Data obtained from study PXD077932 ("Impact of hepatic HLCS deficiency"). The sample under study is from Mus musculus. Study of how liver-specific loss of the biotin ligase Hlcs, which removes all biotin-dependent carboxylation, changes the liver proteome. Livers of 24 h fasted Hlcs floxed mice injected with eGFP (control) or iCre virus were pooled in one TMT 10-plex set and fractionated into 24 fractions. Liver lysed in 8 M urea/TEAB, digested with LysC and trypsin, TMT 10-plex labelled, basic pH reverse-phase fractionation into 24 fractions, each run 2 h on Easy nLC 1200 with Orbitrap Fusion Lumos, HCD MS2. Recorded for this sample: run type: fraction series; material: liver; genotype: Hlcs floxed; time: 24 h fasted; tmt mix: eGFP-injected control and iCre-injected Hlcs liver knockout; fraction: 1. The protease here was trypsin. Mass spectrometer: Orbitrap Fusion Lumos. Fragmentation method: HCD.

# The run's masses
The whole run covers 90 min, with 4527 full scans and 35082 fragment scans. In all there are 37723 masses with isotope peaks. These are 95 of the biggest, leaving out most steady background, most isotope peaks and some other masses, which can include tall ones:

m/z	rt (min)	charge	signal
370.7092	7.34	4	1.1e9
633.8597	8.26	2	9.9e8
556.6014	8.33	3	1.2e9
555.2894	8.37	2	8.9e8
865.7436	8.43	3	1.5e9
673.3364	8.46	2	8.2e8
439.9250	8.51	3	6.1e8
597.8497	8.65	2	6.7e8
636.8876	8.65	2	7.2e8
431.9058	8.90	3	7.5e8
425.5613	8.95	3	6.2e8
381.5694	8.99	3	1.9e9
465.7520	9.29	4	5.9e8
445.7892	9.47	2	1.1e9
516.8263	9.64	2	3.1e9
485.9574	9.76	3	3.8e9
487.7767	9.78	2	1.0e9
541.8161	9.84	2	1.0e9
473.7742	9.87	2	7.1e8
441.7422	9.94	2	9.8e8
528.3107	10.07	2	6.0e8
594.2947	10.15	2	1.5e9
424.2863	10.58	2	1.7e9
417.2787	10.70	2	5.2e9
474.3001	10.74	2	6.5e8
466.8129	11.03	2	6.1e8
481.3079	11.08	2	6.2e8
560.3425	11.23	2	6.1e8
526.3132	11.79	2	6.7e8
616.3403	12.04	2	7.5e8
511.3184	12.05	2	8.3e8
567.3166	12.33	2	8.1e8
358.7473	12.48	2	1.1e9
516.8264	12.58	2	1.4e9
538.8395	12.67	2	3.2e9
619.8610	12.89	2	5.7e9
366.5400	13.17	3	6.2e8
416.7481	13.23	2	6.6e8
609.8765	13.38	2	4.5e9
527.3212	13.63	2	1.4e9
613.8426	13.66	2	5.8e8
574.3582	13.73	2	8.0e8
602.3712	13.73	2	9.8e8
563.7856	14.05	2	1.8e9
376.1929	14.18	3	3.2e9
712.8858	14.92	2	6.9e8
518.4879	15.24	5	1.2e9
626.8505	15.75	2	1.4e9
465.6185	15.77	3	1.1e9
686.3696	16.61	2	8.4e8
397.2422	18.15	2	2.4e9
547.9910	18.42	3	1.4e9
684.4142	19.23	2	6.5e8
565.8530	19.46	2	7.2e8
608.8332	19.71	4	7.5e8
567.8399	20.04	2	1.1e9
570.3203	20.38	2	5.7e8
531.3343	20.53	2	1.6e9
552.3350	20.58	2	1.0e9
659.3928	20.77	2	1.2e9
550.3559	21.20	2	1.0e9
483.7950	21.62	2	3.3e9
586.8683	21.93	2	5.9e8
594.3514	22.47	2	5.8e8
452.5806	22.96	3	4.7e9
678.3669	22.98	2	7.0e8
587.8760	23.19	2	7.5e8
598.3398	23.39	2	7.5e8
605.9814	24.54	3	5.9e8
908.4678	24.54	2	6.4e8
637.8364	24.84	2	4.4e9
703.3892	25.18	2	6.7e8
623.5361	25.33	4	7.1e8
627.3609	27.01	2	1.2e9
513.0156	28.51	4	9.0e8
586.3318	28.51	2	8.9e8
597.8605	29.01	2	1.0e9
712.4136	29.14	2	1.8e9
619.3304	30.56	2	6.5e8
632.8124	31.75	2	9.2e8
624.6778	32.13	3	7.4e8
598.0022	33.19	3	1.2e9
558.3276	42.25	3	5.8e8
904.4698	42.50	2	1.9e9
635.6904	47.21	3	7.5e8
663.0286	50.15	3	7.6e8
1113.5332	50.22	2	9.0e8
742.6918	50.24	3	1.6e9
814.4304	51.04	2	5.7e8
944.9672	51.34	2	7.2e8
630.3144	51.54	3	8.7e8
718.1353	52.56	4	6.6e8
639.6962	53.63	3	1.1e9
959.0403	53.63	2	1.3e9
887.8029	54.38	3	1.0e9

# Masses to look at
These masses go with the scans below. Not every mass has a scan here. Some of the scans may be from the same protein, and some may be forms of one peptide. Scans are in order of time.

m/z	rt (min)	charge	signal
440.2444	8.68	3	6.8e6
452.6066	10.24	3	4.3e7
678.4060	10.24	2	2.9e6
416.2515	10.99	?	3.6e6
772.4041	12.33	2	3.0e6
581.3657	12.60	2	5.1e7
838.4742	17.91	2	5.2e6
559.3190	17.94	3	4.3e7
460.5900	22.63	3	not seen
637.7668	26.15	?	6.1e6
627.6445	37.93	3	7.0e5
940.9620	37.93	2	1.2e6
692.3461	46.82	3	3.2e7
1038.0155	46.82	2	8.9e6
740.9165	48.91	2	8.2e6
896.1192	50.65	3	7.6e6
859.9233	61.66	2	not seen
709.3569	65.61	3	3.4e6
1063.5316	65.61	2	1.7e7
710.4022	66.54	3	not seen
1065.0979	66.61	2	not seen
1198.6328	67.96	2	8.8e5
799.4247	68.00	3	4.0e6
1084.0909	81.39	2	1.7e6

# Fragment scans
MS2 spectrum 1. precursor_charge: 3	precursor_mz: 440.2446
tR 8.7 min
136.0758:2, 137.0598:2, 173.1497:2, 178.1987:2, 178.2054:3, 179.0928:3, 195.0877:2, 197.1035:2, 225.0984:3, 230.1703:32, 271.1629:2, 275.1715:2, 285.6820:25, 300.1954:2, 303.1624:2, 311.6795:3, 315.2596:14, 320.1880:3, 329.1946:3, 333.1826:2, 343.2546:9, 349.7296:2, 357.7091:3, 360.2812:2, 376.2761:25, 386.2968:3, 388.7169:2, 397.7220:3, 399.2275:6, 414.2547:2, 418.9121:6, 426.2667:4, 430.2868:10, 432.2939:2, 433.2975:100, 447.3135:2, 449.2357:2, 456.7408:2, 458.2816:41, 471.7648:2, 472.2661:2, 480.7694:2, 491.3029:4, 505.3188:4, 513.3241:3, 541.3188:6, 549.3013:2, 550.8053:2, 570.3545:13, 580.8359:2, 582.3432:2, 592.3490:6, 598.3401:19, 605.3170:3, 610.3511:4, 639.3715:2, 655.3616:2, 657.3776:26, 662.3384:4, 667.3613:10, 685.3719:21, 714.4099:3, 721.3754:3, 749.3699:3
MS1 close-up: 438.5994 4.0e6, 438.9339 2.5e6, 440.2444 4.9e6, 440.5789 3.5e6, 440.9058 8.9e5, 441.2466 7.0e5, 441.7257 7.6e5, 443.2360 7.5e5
Peak labels: y1 376.2761, y2 433.2975, y3 570.3545, y3^2+ 285.6820, y4^2+ 329.1946, y5 714.4099, y5^2+ 357.7091, b1 343.2546, b2 458.2816, b3 605.3170, b4 662.3384, b5 749.3699, y4-H2O 639.3715, b3-CH4SO 541.3188, b4-CH4SO 598.3401, b5-CH4SO 685.3719, a1 315.2596, a2 430.2868, a5 721.3754, p-CH4SO^3+ 418.9121, HG internal 195.0877, SH-CO internal 197.1035, SH internal 225.0984, tag ion 230.1703
Peptide call: (+229.16)-IDM(+15.99)GSHGK(+229.16)
Confidence in the match: secure
Runners-up: none in contention

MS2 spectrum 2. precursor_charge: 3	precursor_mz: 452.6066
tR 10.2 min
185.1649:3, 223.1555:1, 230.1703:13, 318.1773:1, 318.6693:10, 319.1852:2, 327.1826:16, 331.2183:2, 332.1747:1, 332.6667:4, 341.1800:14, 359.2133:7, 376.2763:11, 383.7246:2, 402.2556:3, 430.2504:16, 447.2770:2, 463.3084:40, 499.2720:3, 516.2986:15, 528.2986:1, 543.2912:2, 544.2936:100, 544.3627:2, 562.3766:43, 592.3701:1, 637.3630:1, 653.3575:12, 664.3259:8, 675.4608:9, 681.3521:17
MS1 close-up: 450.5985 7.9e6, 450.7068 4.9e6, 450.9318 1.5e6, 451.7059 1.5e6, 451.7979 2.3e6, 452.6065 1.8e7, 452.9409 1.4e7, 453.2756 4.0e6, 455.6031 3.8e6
Peak labels: y1 376.2763, y2 463.3084, y3 562.3766, y4 675.4608, b1 359.2133, b2 430.2504, b3 544.2936, b4 681.3521, b4^2+ 341.1800, y2-H2O^2+ 223.1555, y3-H2O 544.3627, b4-NH3 664.3259, b4-H2O^2+ 332.1747, b4-NH3^2+ 332.6667, a1 331.2183, a2 402.2556, a3 516.2986, a4 653.3575, tag ion 230.1703
Peptide call: (+229.16)-EANHLVSK(+229.16)
Confidence in the match: secure
Runners-up: none in contention

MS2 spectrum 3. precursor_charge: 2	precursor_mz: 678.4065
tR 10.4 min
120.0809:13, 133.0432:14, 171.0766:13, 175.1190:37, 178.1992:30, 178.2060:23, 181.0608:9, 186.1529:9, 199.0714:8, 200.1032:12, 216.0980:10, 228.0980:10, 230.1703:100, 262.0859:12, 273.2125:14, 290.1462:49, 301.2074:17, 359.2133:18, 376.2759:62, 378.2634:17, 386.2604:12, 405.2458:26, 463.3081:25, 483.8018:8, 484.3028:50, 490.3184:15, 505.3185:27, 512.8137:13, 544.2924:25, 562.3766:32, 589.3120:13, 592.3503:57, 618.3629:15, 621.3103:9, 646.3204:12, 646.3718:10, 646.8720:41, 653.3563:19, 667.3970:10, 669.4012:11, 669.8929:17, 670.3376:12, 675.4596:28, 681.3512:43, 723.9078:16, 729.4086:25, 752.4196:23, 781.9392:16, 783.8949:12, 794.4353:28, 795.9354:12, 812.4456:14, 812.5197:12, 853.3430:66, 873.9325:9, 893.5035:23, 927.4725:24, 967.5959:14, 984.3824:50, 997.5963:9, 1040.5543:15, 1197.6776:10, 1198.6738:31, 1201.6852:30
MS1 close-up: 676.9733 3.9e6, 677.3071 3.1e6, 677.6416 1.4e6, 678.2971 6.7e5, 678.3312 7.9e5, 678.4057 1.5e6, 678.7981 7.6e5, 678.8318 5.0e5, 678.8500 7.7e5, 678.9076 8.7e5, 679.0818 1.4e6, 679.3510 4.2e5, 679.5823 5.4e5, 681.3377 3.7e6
Same neutral mass as scan 2, at another charge and at about the same time. Shared peaks include scan 2's b1, b3, b4, y1, y2, y3 and y4.
Peak labels: y1 376.2759, y2 463.3081, y3 562.3766, y4 675.4596, y5 812.5197, y7 997.5963, b1 359.2133, b3 544.2924, b4 681.3512, b5 794.4353, b6 893.5035, a4 653.3563, p-H2O^2+ 669.4012, p-NH3^2+ 669.8929, tag ion 230.1703
Peptide call: (+229.16)-EANHLVSK(+229.16)
Confidence in the match: secure
Runners-up: none in contention

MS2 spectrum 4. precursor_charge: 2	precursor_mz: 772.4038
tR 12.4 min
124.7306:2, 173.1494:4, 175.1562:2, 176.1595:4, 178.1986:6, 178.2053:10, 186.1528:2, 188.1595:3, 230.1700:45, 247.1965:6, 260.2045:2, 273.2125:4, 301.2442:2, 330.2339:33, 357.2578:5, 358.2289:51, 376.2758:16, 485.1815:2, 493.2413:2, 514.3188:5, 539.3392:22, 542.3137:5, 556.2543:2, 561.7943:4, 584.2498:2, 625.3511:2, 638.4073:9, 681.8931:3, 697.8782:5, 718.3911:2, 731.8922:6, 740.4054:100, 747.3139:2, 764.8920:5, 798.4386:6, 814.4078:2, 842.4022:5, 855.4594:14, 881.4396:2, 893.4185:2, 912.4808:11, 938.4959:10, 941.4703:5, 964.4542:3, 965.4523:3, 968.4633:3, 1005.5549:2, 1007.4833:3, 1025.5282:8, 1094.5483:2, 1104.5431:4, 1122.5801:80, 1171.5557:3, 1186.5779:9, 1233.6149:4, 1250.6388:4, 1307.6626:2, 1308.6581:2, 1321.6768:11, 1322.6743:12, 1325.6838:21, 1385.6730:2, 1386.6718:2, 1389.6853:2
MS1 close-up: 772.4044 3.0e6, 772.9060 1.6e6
Peak labels: y1 376.2758, y2 539.3392, y3 638.4073, y4 798.4386, y5 855.4594, y8 1186.5779, b1 358.2289, b3 542.3137, y6-CH4SO 938.4959, y6-NH3^2+ 493.2413, y7-CH4SO 1025.5282, y8-CH4SO 1122.5801, b4-CH4SO 625.3511, b6-CH4SO 842.4022, b7-CH4SO 941.4703, a1 330.2339, a3 514.3188, p-CH4SO^2+ 740.4054, tag ion 230.1700
Peptide call: (+229.16)-QPSM(+15.99)GC(+57.02)VYK(+229.16)
Confidence in the match: secure
Runners-up: none in contention

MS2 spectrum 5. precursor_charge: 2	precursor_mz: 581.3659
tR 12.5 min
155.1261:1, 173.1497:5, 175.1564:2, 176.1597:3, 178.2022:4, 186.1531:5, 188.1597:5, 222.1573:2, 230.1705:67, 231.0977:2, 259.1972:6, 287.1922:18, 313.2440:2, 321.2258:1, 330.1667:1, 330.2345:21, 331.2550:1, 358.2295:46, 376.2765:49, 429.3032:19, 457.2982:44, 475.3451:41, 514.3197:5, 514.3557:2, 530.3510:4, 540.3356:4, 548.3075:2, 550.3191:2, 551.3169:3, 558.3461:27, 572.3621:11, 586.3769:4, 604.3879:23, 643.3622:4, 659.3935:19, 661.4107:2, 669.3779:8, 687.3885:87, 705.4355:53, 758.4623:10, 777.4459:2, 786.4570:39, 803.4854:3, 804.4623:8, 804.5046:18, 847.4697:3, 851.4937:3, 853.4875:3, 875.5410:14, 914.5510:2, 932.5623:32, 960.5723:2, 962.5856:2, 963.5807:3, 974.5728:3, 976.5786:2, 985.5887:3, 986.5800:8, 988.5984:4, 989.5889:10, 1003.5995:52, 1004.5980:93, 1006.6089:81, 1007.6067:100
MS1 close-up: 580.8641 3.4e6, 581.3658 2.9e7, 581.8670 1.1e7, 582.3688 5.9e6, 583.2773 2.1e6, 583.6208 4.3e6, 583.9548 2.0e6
Peak labels: y1 376.2765, y2 475.3451, y3 604.3879, y4 705.4355, y5 804.5046, y6 875.5410, b1 287.1922, b2 358.2295, b3 457.2982, b4 558.3461, b5 687.3885, b6 786.4570, y3-H2O 586.3769, b4-H2O 540.3356, b5-H2O 669.3779, a1 259.1972, a2 330.2345, a3 429.3032, a4 530.3510, a5 659.3935, a6 758.4623, p-H2O^2+ 572.3621, TE internal 231.0977, VTE internal 330.1667, tag ion 230.1705
Peptide call: (+229.16)-GAVTEVK(+229.16)
Confidence in the match: secure
Runners-up: none in contention

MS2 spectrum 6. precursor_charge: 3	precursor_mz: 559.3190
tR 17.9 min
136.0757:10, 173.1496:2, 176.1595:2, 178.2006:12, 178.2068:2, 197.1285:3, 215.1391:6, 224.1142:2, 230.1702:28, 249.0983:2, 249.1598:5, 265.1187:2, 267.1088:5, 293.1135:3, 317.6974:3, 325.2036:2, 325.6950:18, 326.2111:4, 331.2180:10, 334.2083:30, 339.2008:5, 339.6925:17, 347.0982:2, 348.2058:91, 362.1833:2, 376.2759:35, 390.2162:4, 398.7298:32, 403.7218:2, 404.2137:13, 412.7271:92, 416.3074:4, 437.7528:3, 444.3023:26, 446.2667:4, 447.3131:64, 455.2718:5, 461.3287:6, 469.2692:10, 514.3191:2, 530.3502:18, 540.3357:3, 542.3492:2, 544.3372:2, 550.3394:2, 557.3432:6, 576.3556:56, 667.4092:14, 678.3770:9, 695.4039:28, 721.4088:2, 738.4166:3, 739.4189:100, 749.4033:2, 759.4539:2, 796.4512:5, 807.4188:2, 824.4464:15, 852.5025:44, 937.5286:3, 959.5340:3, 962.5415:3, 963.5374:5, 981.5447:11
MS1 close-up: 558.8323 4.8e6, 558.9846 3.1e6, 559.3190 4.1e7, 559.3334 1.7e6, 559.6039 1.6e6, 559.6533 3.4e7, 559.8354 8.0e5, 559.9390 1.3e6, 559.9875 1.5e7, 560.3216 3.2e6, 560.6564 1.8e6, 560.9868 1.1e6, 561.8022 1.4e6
Peak labels: y1 376.2759, y2 447.3131, y3 576.3556, y4 739.4189, y5 852.5025, y6 981.5447, b1 331.2180, b2 444.3023, b4 695.4039, b4^2+ 348.2058, b5 824.4464, b5^2+ 412.7271, b6 937.5286, b6^2+ 469.2692, y4-H2O 721.4088, y6-H2O 963.5374, b3-H2O 540.3357, b4-NH3 678.3770, b4-H2O^2+ 339.2008, b4-NH3^2+ 339.6925, b5-NH3 807.4188, b5-H2O^2+ 403.7218, b5-NH3^2+ 404.2137, a2 416.3074, a3 530.3502, a4 667.4092, a5 796.4512, HE-H2O internal 249.0983, YE-CO internal 265.1187, HE internal 267.1088, YE internal 293.1135, Imm-Y 136.0757, tag ion 230.1702
Peptide call: (+229.16)-TLNHEIYEAK(+229.16)
Confidence in the match: secure
Runners-up: none in contention

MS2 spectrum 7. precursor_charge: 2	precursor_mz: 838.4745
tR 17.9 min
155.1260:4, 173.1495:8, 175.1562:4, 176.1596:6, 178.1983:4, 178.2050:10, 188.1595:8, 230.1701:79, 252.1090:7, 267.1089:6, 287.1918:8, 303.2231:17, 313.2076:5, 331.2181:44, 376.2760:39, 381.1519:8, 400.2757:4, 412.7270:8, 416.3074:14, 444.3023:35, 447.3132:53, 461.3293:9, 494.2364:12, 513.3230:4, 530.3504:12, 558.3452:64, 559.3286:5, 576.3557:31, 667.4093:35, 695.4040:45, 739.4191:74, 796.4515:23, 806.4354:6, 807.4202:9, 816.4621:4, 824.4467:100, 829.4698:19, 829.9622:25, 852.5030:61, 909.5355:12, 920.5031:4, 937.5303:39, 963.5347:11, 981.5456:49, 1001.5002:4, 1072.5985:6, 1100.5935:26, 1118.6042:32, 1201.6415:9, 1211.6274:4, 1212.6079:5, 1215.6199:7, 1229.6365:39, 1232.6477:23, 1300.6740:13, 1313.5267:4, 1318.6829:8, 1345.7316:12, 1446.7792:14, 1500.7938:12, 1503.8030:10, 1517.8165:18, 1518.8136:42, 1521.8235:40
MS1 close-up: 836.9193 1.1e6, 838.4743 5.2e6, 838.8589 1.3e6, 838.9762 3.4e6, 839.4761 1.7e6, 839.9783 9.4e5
Same neutral mass as scan 6, in a different charge state and at about the same time. Recurring here: that scan's b5^2+, b6, y1, y2, y3, y4, y5 and y6.
Peak labels: y1 376.2760, y2 447.3132, y3 576.3557, y4 739.4191, y5 852.5030, y6 981.5456, y7 1118.6042, y8 1232.6477, y9 1345.7316, b1 331.2181, b2 444.3023, b3 558.3452, b4 695.4040, b5 824.4467, b5^2+ 412.7270, b6 937.5303, b7 1100.5935, b8 1229.6365, b9 1300.6740, y3-NH3 559.3286, y6-H2O 963.5347, y8-NH3 1215.6199, b5-H2O 806.4354, b5-NH3 807.4202, b6-NH3 920.5031, b8-H2O 1211.6274, b8-NH3 1212.6079, a1 303.2231, a2 416.3074, a3 530.3504, a4 667.4093, a5 796.4515, a6 909.5355, a7 1072.5985, a8 1201.6415, p-H2O^2+ 829.4698, p-NH3^2+ 829.9622, NH internal 252.1090, HE internal 267.1089, NHE internal 381.1519, LNHE internal 494.2364, tag ion 230.1701
Peptide call: (+229.16)-TLNHEIYEAK(+229.16)
Confidence in the match: secure
Runners-up: none in contention

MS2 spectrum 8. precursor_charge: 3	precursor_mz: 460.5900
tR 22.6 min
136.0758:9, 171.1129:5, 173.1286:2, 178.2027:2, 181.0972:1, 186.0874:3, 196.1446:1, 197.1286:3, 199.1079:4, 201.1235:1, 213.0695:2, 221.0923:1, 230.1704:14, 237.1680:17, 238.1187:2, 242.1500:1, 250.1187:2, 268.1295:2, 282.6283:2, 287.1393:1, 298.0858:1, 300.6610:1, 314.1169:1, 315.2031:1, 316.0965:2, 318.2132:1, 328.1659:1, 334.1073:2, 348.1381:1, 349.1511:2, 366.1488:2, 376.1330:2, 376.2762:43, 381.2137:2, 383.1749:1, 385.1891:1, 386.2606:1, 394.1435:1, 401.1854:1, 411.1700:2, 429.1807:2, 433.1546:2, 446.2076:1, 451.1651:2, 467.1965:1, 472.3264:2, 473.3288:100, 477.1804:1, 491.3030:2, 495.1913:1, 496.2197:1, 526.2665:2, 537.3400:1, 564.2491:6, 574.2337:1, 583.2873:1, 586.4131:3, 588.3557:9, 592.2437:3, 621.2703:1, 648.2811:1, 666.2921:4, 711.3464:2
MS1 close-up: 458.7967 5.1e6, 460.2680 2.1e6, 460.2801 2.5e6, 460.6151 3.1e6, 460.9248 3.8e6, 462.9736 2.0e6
Peak labels: none made
Peptide call: unassigned

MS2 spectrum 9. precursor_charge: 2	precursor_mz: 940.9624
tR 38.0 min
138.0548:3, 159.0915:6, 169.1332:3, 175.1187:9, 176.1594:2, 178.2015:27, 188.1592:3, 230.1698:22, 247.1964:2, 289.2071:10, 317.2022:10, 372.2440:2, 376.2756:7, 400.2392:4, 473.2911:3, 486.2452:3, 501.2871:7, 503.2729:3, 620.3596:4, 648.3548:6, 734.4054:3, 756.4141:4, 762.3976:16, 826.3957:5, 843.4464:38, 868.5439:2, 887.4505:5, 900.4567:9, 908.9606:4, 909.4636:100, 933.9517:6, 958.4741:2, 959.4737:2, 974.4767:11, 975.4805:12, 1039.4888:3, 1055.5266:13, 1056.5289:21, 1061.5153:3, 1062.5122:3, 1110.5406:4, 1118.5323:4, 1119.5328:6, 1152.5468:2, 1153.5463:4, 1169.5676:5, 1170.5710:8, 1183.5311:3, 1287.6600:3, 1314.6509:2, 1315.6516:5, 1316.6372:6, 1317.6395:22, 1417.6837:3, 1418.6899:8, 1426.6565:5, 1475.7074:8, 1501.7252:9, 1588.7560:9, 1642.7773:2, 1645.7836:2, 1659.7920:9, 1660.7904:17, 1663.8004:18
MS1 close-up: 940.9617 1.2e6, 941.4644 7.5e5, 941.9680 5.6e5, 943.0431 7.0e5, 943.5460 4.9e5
Peak labels: y1 175.1187, y4 503.2729, y7 756.4141, y8 843.4464, y9 958.4741, y10 1055.5266, y11 1169.5676, y12 1316.6372, y13 1417.6837, b1 317.2022, b5 826.3957, y4-NH3 486.2452, y11-NH3 1152.5468, b2-CH4SO 400.2392, b3-CH4SO 501.2871, b4-CH4SO 648.3548, b5-CH4SO 762.3976, b7-CH4SO 974.4767, b8-CH4SO 1061.5153, b9-CH4SO 1118.5323, b11-CH4SO 1314.6509, a1 289.2071, p-CH4SO^2+ 908.9606, Imm-W 159.0915, tag ion 230.1698, y9 13C 959.4737, b7-CH4SO 13C 975.4805, b8-CH4SO 13C 1062.5122
Peptide call: (+229.16)-SM(+15.99)TFNPDSGPVWAAR
Confidence in the match: secure
Runners-up: none in contention

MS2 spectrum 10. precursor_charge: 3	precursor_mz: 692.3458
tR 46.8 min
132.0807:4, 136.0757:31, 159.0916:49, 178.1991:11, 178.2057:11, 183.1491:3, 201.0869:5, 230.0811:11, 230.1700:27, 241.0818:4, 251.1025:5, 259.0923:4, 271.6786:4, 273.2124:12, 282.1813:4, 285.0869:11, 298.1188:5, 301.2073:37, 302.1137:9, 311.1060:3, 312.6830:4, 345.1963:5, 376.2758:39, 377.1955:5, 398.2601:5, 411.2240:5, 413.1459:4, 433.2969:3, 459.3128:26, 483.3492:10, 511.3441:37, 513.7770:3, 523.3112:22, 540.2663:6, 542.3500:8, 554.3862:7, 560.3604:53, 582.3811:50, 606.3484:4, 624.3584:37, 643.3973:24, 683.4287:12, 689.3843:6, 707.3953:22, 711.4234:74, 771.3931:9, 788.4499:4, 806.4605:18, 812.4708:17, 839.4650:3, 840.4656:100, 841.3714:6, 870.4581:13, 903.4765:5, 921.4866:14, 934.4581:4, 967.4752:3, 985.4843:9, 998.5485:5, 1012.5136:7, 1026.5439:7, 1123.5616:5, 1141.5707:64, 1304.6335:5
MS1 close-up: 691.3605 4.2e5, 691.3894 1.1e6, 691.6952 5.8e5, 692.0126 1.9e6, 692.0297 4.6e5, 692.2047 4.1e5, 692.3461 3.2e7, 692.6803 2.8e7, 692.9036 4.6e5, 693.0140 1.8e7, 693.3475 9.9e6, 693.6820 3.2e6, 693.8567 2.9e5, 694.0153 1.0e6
Peak labels: y1 376.2758, y2 523.3112, y3 624.3584, y3^2+ 312.6830, y4 771.3931, y5 934.4581, b1 301.2073, b2 398.2601, b3 511.3441, b4 582.3811, b5 711.4234, b6 840.4656, b7 1026.5439, b8 1141.5707, b9 1304.6335, y2-CH4SO 459.3128, y3-CH4SO 560.3604, y3-H2O 606.3484, y4-CH4SO 707.3953, y4-H2O^2+ 377.1955, y5-CH4SO 870.4581, y6-CH4SO 985.4843, b8-H2O 1123.5616, a1 273.2124, a3 483.3492, a4 554.3862, a5 683.4287, a6 812.4708, a7 998.5485, AE internal 201.0869, EE-H2O internal 241.0818, EE internal 259.0923, PLA internal 282.1813, WD internal 302.1137, YM(+15.99) internal 311.1060, PLAE internal 411.2240, PLAEE internal 540.2663, Imm-Y 136.0757, Imm-W 159.0916, tag ion 230.1700
Peptide call: (+229.16)-APLAEEWDYM(+15.99)TM(+15.99)K(+229.16)
Confidence in the match: secure
Runners-up: none in contention

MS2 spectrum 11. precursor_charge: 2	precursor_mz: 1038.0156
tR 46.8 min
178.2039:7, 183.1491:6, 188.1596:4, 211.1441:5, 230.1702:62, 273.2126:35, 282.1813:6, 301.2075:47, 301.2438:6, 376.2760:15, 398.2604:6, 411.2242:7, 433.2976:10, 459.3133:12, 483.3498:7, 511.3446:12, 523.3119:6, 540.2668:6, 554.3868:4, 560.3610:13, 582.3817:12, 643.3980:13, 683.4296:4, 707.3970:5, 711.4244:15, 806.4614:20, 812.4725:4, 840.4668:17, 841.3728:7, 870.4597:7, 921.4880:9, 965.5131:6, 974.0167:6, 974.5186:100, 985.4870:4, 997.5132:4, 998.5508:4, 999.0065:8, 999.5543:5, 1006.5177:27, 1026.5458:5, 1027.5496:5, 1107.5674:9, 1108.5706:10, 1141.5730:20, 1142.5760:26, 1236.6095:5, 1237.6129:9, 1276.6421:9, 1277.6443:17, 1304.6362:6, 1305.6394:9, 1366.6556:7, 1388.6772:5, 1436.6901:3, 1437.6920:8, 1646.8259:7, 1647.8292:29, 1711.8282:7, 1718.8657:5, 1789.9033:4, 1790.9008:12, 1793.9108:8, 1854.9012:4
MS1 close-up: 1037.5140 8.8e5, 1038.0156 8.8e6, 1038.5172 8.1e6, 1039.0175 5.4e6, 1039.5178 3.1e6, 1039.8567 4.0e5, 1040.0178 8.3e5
Same neutral mass as scan 10, in a different charge state and at about the same time. Shared peaks include that scan's b4, b5, b6, b7, b8, b9, y1 and y2.
Peak labels: y1 376.2760, y2 523.3119, b1 301.2075, b2 398.2604, b3 511.3446, b4 582.3817, b5 711.4244, b6 840.4668, b7 1026.5458, b8 1141.5730, b9 1304.6362, y2-CH4SO 459.3133, y3-CH4SO 560.3610, y4-CH4SO 707.3970, y5-CH4SO 870.4597, y6-CH4SO 985.4870, a1 273.2126, a3 483.3498, a4 554.3868, a5 683.4296, a6 812.4725, a7 998.5508, a9 1276.6421, PLA internal 282.1813, PLAE internal 411.2242, PLAEE internal 540.2668, tag ion 230.1702, a7 13C 999.5543, b7 13C 1027.5496, b8 13C 1142.5760, b9 13C 1305.6394
Peptide call: (+229.16)-APLAEEWDYM(+15.99)TM(+15.99)K(+229.16)
Confidence in the match: secure
Runners-up: none in contention

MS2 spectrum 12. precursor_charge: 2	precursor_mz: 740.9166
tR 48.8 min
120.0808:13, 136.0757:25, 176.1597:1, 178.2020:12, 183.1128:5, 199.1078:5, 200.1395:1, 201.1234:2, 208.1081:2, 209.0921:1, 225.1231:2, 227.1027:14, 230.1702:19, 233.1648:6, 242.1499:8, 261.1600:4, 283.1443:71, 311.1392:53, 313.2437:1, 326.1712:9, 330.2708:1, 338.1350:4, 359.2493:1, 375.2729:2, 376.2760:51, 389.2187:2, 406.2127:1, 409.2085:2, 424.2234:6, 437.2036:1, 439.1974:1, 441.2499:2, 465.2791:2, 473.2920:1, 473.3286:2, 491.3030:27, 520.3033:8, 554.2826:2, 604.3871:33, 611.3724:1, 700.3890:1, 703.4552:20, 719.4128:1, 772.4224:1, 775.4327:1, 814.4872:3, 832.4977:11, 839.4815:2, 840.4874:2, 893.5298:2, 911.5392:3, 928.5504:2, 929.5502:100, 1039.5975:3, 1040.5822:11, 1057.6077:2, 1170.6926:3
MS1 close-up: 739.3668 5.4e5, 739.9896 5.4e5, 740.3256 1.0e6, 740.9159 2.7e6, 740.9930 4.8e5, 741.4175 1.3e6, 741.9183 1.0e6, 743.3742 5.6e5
Peak labels: y1 376.2760, y2 491.3030, y3 604.3871, y4 703.4552, y5 832.4977, y6 929.5502, y6^2+ 465.2791, y7 1057.6077, y8 1170.6926, b2 311.1392, b3 424.2234, y1-NH3 359.2493, y2-H2O 473.2920, y5-H2O 814.4872, y6-H2O 911.5392, y7-H2O 1039.5975, y7-NH3 1040.5822, y7-H2O^2+ 520.3033, b3-H2O 406.2127, a2 283.1443, PE-CO internal 199.1078, PE-H2O internal 209.0921, PE internal 227.1027, FL-CO internal 233.1648, LQ internal 242.1499, FL internal 261.1600, PEV internal 326.1712, FLQ internal 389.2187, PEVLD internal 554.2826, Imm-F 120.0808, Imm-Y 136.0757, tag ion 230.1702
Peptide call: YFLQPEVLDK(+229.16)
Confidence in the match: secure
Runners-up: none in contention

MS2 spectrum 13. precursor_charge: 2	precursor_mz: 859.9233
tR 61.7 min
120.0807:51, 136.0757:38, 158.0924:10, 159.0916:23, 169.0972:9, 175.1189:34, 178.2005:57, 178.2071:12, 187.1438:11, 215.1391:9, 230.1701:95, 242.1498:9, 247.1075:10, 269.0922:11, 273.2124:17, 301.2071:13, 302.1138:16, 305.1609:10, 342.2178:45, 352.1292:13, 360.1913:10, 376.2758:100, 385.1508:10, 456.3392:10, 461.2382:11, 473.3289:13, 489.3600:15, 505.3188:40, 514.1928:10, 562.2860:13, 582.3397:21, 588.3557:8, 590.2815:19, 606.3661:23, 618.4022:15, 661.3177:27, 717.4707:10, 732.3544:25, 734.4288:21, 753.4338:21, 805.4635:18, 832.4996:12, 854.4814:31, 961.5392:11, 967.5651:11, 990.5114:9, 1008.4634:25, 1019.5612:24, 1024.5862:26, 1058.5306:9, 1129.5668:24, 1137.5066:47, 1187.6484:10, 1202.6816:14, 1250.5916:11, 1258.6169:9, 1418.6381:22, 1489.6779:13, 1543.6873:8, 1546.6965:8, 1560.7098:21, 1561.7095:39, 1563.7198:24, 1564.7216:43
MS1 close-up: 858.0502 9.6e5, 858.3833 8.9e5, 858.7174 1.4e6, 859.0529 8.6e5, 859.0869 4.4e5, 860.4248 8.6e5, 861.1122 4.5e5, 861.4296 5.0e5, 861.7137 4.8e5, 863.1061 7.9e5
Peak labels: y1 175.1189, y4 582.3397, y8 1058.5306, y9 1129.5668, y10 1258.6169, y11 1418.6381, b1 301.2071, b2 461.2382, b3 590.2815, b4 661.3177, b5 732.3544, b7 1008.4634, b8 1137.5066, b9 1250.5916, y1-NH3 158.0924, y2-NH3 305.1609, a1 273.2124, a3 562.2860, Imm-F 120.0807, tag ion 230.1701
Peptide call: (+229.16)-AC(+57.02)EAAEFELFFR
Confidence in the match: secure
Runners-up: none in contention

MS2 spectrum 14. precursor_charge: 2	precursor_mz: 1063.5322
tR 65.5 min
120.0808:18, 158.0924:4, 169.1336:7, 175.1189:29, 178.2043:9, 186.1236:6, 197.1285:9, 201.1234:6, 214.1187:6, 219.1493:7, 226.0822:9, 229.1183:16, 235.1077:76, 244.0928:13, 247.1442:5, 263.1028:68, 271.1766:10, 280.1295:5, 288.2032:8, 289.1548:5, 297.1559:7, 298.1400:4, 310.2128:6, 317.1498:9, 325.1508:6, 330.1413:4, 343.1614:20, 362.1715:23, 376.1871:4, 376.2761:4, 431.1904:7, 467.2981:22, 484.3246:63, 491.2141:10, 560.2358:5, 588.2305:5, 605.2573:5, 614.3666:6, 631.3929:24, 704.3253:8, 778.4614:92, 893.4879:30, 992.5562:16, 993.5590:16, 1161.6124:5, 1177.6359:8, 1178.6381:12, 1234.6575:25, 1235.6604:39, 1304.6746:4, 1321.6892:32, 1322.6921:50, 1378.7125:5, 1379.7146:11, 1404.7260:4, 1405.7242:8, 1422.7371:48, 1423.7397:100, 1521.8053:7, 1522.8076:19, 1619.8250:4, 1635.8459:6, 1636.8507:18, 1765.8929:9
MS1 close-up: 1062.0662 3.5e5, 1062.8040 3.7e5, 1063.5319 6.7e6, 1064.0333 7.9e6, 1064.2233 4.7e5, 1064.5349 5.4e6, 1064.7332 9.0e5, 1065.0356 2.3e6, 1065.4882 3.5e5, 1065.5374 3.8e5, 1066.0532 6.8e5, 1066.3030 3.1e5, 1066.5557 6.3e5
Peak labels: y1 175.1189, y2 288.2032, y4 484.3246, y5 631.3929, y6 778.4614, y7 893.4879, y8 992.5562, y10 1177.6359, y11 1234.6575, y12 1321.6892, y13 1422.7371, y14 1521.8053, y15 1635.8459, b2 263.1028, b3 362.1715, b4 491.2141, b5 605.2573, b6 704.3253, y1-NH3 158.0924, y2-NH3 271.1766, y4-NH3 467.2981, y5-NH3 614.3666, y12-NH3 1304.6746, y13-H2O 1404.7260, b5-NH3 588.2305, a2 235.1077, PV-CO internal 169.1336, NV-CO internal 186.1236, PV internal 197.1285, VT internal 201.1234, NV internal 214.1187, FV-CO internal 219.1493, EN-H2O internal 226.0822, VE internal 229.1183, EN internal 244.0928, FV internal 247.1442, PVL internal 310.2128, VEN-H2O internal 325.1508, SGNA internal 330.1413, VEN internal 343.1614, FVE internal 376.1871, Imm-F 120.0808, y8 13C 993.5590, y10 13C 1178.6381, y12 13C 1322.6921
Peptide call: DFVENVTSGNAVDFFPVLR
Confidence in the match: secure
Runners-up: none in contention

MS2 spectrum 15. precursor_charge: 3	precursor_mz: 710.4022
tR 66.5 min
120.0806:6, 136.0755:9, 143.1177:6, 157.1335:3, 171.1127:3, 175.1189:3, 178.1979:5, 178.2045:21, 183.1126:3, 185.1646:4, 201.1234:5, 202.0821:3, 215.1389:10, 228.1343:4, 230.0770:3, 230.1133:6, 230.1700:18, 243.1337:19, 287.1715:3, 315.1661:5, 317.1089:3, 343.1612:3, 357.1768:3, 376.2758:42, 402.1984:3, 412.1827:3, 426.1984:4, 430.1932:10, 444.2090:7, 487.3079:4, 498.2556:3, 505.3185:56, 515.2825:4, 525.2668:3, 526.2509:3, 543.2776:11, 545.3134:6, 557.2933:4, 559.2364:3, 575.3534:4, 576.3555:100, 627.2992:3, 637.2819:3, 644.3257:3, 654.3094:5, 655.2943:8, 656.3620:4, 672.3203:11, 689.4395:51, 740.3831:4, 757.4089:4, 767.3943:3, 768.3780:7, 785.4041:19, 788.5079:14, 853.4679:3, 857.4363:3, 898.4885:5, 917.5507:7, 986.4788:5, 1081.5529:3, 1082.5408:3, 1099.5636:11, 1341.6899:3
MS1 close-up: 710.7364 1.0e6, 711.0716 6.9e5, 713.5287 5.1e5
Peak labels: y1 376.2758, y2 505.3185, y3 576.3555, y4 689.4395, y5 788.5079, y6 917.5507, b2 243.1337, b6 672.3203, b7 785.4041, b8 898.4885, b11 1099.5636, b13 1341.6899, y2-H2O 487.3079, b6-H2O 654.3094, b6-NH3 655.2943, b7-H2O 767.3943, b7-NH3 768.3780, b11-H2O 1081.5529, b11-NH3 1082.5408, a2 215.1389, a6 644.3257, a7 757.4089, GL-CO internal 143.1177, GL internal 171.1127, LS-H2O internal 183.1126, LS internal 201.1234, SGG internal 202.0821, NI internal 228.1343, DN internal 230.0770, ISGG internal 315.1661, SDN internal 317.1089, DNI internal 343.1612, GGLE internal 357.1768, LSDN internal 430.1932, tag ion 230.1700
Peptide call: LELSDNIISGGLEVLAEK(+229.16)
Confidence in the match: secure
Runners-up: none in contention

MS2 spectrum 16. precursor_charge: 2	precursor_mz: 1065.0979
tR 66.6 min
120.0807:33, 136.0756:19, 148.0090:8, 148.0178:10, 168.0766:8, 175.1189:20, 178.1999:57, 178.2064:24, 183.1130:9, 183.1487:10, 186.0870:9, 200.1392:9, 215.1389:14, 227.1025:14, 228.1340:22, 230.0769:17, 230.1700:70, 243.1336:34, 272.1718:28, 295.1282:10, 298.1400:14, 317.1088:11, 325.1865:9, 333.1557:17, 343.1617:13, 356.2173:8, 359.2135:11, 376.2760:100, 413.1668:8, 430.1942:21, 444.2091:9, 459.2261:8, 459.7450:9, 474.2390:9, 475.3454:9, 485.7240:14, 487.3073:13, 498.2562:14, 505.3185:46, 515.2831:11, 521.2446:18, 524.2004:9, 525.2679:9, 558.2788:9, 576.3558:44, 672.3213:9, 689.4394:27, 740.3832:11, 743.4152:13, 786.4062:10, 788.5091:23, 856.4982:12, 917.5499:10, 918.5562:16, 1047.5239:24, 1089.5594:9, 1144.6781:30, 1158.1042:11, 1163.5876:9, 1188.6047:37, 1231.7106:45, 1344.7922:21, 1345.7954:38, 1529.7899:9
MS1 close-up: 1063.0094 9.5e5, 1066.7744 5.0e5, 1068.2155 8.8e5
Same neutral mass as scan 15, in a different charge state and at about the same time. Shared peaks include scan 15's b2, b6, y1, y2, y3, y4, y5 and y6.
Peak labels: y1 376.2760, y2 505.3185, y3 576.3558, y4 689.4394, y5 788.5091, y6 917.5499, y9 1144.6781, y10 1231.7106, y11 1344.7922, b2 243.1336, b3 356.2173, b5 558.2788, b6 672.3213, y2-H2O 487.3073, a2 215.1389, GGL internal 228.1340, SDN internal 317.1088, DNI internal 343.1617, LSDN internal 430.1942, tag ion 230.1700
Peptide call: LELSDNIISGGLEVLAEK(+229.16)
Confidence in the match: secure
Runners-up: none in contention

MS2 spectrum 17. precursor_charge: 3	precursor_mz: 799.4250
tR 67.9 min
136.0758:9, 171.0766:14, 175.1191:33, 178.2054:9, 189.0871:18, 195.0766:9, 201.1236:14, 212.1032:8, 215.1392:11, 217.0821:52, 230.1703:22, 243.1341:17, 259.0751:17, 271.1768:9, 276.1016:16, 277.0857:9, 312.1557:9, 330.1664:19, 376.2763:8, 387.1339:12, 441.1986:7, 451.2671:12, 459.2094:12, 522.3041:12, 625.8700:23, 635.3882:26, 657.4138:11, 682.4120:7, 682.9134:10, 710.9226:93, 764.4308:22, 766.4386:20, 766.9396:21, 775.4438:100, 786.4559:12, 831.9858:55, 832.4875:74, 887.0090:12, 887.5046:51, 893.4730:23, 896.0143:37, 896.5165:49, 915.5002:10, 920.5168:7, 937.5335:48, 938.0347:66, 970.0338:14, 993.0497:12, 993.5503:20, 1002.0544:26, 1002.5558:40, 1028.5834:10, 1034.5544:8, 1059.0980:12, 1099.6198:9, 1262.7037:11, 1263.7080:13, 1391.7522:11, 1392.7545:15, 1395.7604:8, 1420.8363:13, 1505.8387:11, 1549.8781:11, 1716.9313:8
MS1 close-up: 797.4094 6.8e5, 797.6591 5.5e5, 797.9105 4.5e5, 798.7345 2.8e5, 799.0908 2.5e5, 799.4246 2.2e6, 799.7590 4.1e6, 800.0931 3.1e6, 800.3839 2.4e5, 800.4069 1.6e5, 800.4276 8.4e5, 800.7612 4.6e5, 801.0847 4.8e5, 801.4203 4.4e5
Peak labels: y1 175.1191, y3 451.2671, y4 522.3041, y5 635.3882, y6 764.4308, y7 893.4730, y8^2+ 625.8700, y9^2+ 682.4120, y10 1420.8363, y10^2+ 710.9226, y11 1549.8781, y11^2+ 775.4438, y12^2+ 831.9858, y13^2+ 896.0143, b2 217.0821, b3 330.1664, b4 459.2094, y2-NH3 271.1768, y11-H2O^2+ 766.4386, y13-H2O^2+ 887.0090, y13-NH3^2+ 887.5046, b3-H2O 312.1557, b4-H2O 441.1986, a2 189.0871, LE-CO internal 215.1392, LE internal 243.1341, EM(+15.99)-H2O internal 259.0751, M(+15.99)Q internal 276.1016, EM(+15.99) internal 277.0857, EGLK(+229.16) internal 657.4138, Imm-Y 136.0758, tag ion 230.1703, y9^2+ 13C 682.9134, y11-H2O^2+ 13C 766.9396, y12^2+ 13C 832.4875, y13^2+ 13C 896.5165
Peptide call: TDLEM(+15.99)QIEGLK(+229.16)EELAYLR
Confidence in the match: secure
Runners-up: none in contention

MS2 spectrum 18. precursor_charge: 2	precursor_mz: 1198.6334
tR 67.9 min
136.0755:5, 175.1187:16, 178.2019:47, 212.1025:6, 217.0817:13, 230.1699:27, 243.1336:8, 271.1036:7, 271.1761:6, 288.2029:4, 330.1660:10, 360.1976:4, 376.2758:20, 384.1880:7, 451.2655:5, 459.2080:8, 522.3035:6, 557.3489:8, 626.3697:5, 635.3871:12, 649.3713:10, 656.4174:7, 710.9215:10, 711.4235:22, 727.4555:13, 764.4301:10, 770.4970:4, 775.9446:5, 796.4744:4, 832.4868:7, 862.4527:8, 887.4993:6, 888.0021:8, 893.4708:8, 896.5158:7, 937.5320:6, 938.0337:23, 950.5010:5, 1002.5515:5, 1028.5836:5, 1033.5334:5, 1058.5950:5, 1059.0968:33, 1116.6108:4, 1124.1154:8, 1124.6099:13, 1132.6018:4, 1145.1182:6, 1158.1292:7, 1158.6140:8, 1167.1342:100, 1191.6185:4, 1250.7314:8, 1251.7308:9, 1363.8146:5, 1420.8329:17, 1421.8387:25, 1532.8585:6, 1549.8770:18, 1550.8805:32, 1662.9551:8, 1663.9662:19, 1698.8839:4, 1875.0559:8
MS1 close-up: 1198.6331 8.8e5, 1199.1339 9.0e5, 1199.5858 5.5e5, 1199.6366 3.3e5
Same neutral mass as scan 17, in a different charge state and at about the same time. The peaks in common include scan 17's y3, y4, y5, y6, y7, y10, y10^2+ and y11.
Peak labels: y1 175.1187, y2 288.2029, y3 451.2655, y4 522.3035, y5 635.3871, y6 764.4301, y7 893.4708, y8 1250.7314, y9 1363.8146, y10 1420.8329, y10^2+ 710.9215, y11 1549.8770, y12 1662.9551, b2 217.0817, b3 330.1660, b4 459.2080, y2-NH3 271.1761, y11-NH3 1532.8585, y13-NH3^2+ 887.4993, Imm-Y 136.0755, tag ion 230.1699, y13-NH3^2+ 13C 888.0021, y8 13C 1251.7308, y10 13C 1421.8387, y11 13C 1550.8805
Peptide call: TDLEM(+15.99)QIEGLK(+229.16)EELAYLR
Confidence in the match: secure
Runners-up: none in contention

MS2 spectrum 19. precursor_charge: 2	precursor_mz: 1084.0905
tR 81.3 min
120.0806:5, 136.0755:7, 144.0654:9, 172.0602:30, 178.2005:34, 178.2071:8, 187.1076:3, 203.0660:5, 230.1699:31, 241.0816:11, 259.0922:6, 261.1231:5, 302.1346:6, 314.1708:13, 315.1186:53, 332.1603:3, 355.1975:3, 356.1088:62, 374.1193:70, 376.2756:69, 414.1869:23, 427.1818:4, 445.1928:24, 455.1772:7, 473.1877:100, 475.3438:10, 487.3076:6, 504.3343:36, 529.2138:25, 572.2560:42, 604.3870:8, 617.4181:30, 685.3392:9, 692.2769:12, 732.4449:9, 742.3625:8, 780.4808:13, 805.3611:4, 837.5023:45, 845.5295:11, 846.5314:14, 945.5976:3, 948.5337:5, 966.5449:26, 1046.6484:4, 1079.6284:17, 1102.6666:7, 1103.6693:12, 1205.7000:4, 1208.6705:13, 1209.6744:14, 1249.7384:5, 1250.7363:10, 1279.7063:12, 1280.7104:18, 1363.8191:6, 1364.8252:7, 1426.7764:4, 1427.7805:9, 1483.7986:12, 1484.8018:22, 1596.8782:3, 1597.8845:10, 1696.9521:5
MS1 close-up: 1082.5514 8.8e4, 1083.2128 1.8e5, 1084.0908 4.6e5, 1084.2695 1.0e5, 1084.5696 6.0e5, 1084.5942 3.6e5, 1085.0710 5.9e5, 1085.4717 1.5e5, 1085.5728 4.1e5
Peak labels: none made
Peptide call: no reliable match

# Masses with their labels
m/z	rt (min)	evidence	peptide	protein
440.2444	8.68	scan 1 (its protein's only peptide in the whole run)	(+229.16)-IDM(+15.99)GSHGK(+229.16)	Errfi1 (rests on one peptide)
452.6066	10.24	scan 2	(+229.16)-EANHLVSK(+229.16)	Cyp1a2
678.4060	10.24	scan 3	(+229.16)-EANHLVSK(+229.16)	Cyp1a2
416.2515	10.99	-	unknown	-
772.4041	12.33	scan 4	(+229.16)-QPSM(+15.99)GC(+57.02)VYK(+229.16)	Naprt
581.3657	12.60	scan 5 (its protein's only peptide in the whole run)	(+229.16)-GAVTEVK(+229.16)	Ctsf (or a close relative) (rests on one peptide)
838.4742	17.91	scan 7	(+229.16)-TLNHEIYEAK(+229.16)	Maob
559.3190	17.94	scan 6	(+229.16)-TLNHEIYEAK(+229.16)	Maob
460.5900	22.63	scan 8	unknown	-
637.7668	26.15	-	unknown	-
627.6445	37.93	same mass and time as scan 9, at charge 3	(+229.16)-SM(+15.99)TFNPDSGPVWAAR	Cyp1a2 (or a close relative)
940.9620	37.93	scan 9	(+229.16)-SM(+15.99)TFNPDSGPVWAAR	Cyp1a2 (or a close relative)
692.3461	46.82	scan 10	(+229.16)-APLAEEWDYM(+15.99)TM(+15.99)K(+229.16)	Maob
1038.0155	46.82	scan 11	(+229.16)-APLAEEWDYM(+15.99)TM(+15.99)K(+229.16)	Maob
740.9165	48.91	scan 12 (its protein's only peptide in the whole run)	YFLQPEVLDK(+229.16)	Nceh1 (rests on one peptide)
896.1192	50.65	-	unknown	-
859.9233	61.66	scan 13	(+229.16)-AC(+57.02)EAAEFELFFR	Naprt
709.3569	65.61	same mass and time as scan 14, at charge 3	DFVENVTSGNAVDFFPVLR	Cyp1a2
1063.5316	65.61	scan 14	DFVENVTSGNAVDFFPVLR	Cyp1a2
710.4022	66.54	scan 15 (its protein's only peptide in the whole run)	LELSDNIISGGLEVLAEK(+229.16)	Anp32e (rests on one peptide)
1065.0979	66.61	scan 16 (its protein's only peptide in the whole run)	LELSDNIISGGLEVLAEK(+229.16)	Anp32e (rests on one peptide)
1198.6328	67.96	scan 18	TDLEM(+15.99)QIEGLK(+229.16)EELAYLR	KRT16 of Homo sapiens (or a close relative), a contaminant
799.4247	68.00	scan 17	TDLEM(+15.99)QIEGLK(+229.16)EELAYLR	KRT16 of Homo sapiens (or a close relative), a contaminant
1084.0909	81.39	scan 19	unknown	-

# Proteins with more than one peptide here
- Scans 2, 3, 9 and 14: 3 peptides of Cytochrome P450 1A2 (Cyp1a2, P00186). These scans cover residues 121-135, 167-174 and 224-242 of its 513 residues. 1 of the peptides could also come from a close relative.
- Scans 4 and 13: 2 peptides of Nicotinate phosphoribosyltransferase (Naprt, Q8CC86). These scans cover residues 35-46 and 388-396 of its 538 residues.
- Scans 6, 7, 10 and 11: 2 peptides of Amine oxidase [flavin-containing] B (Maob, Q8BW75). These scans cover residues 137-149 and 249-258 of its 520 residues.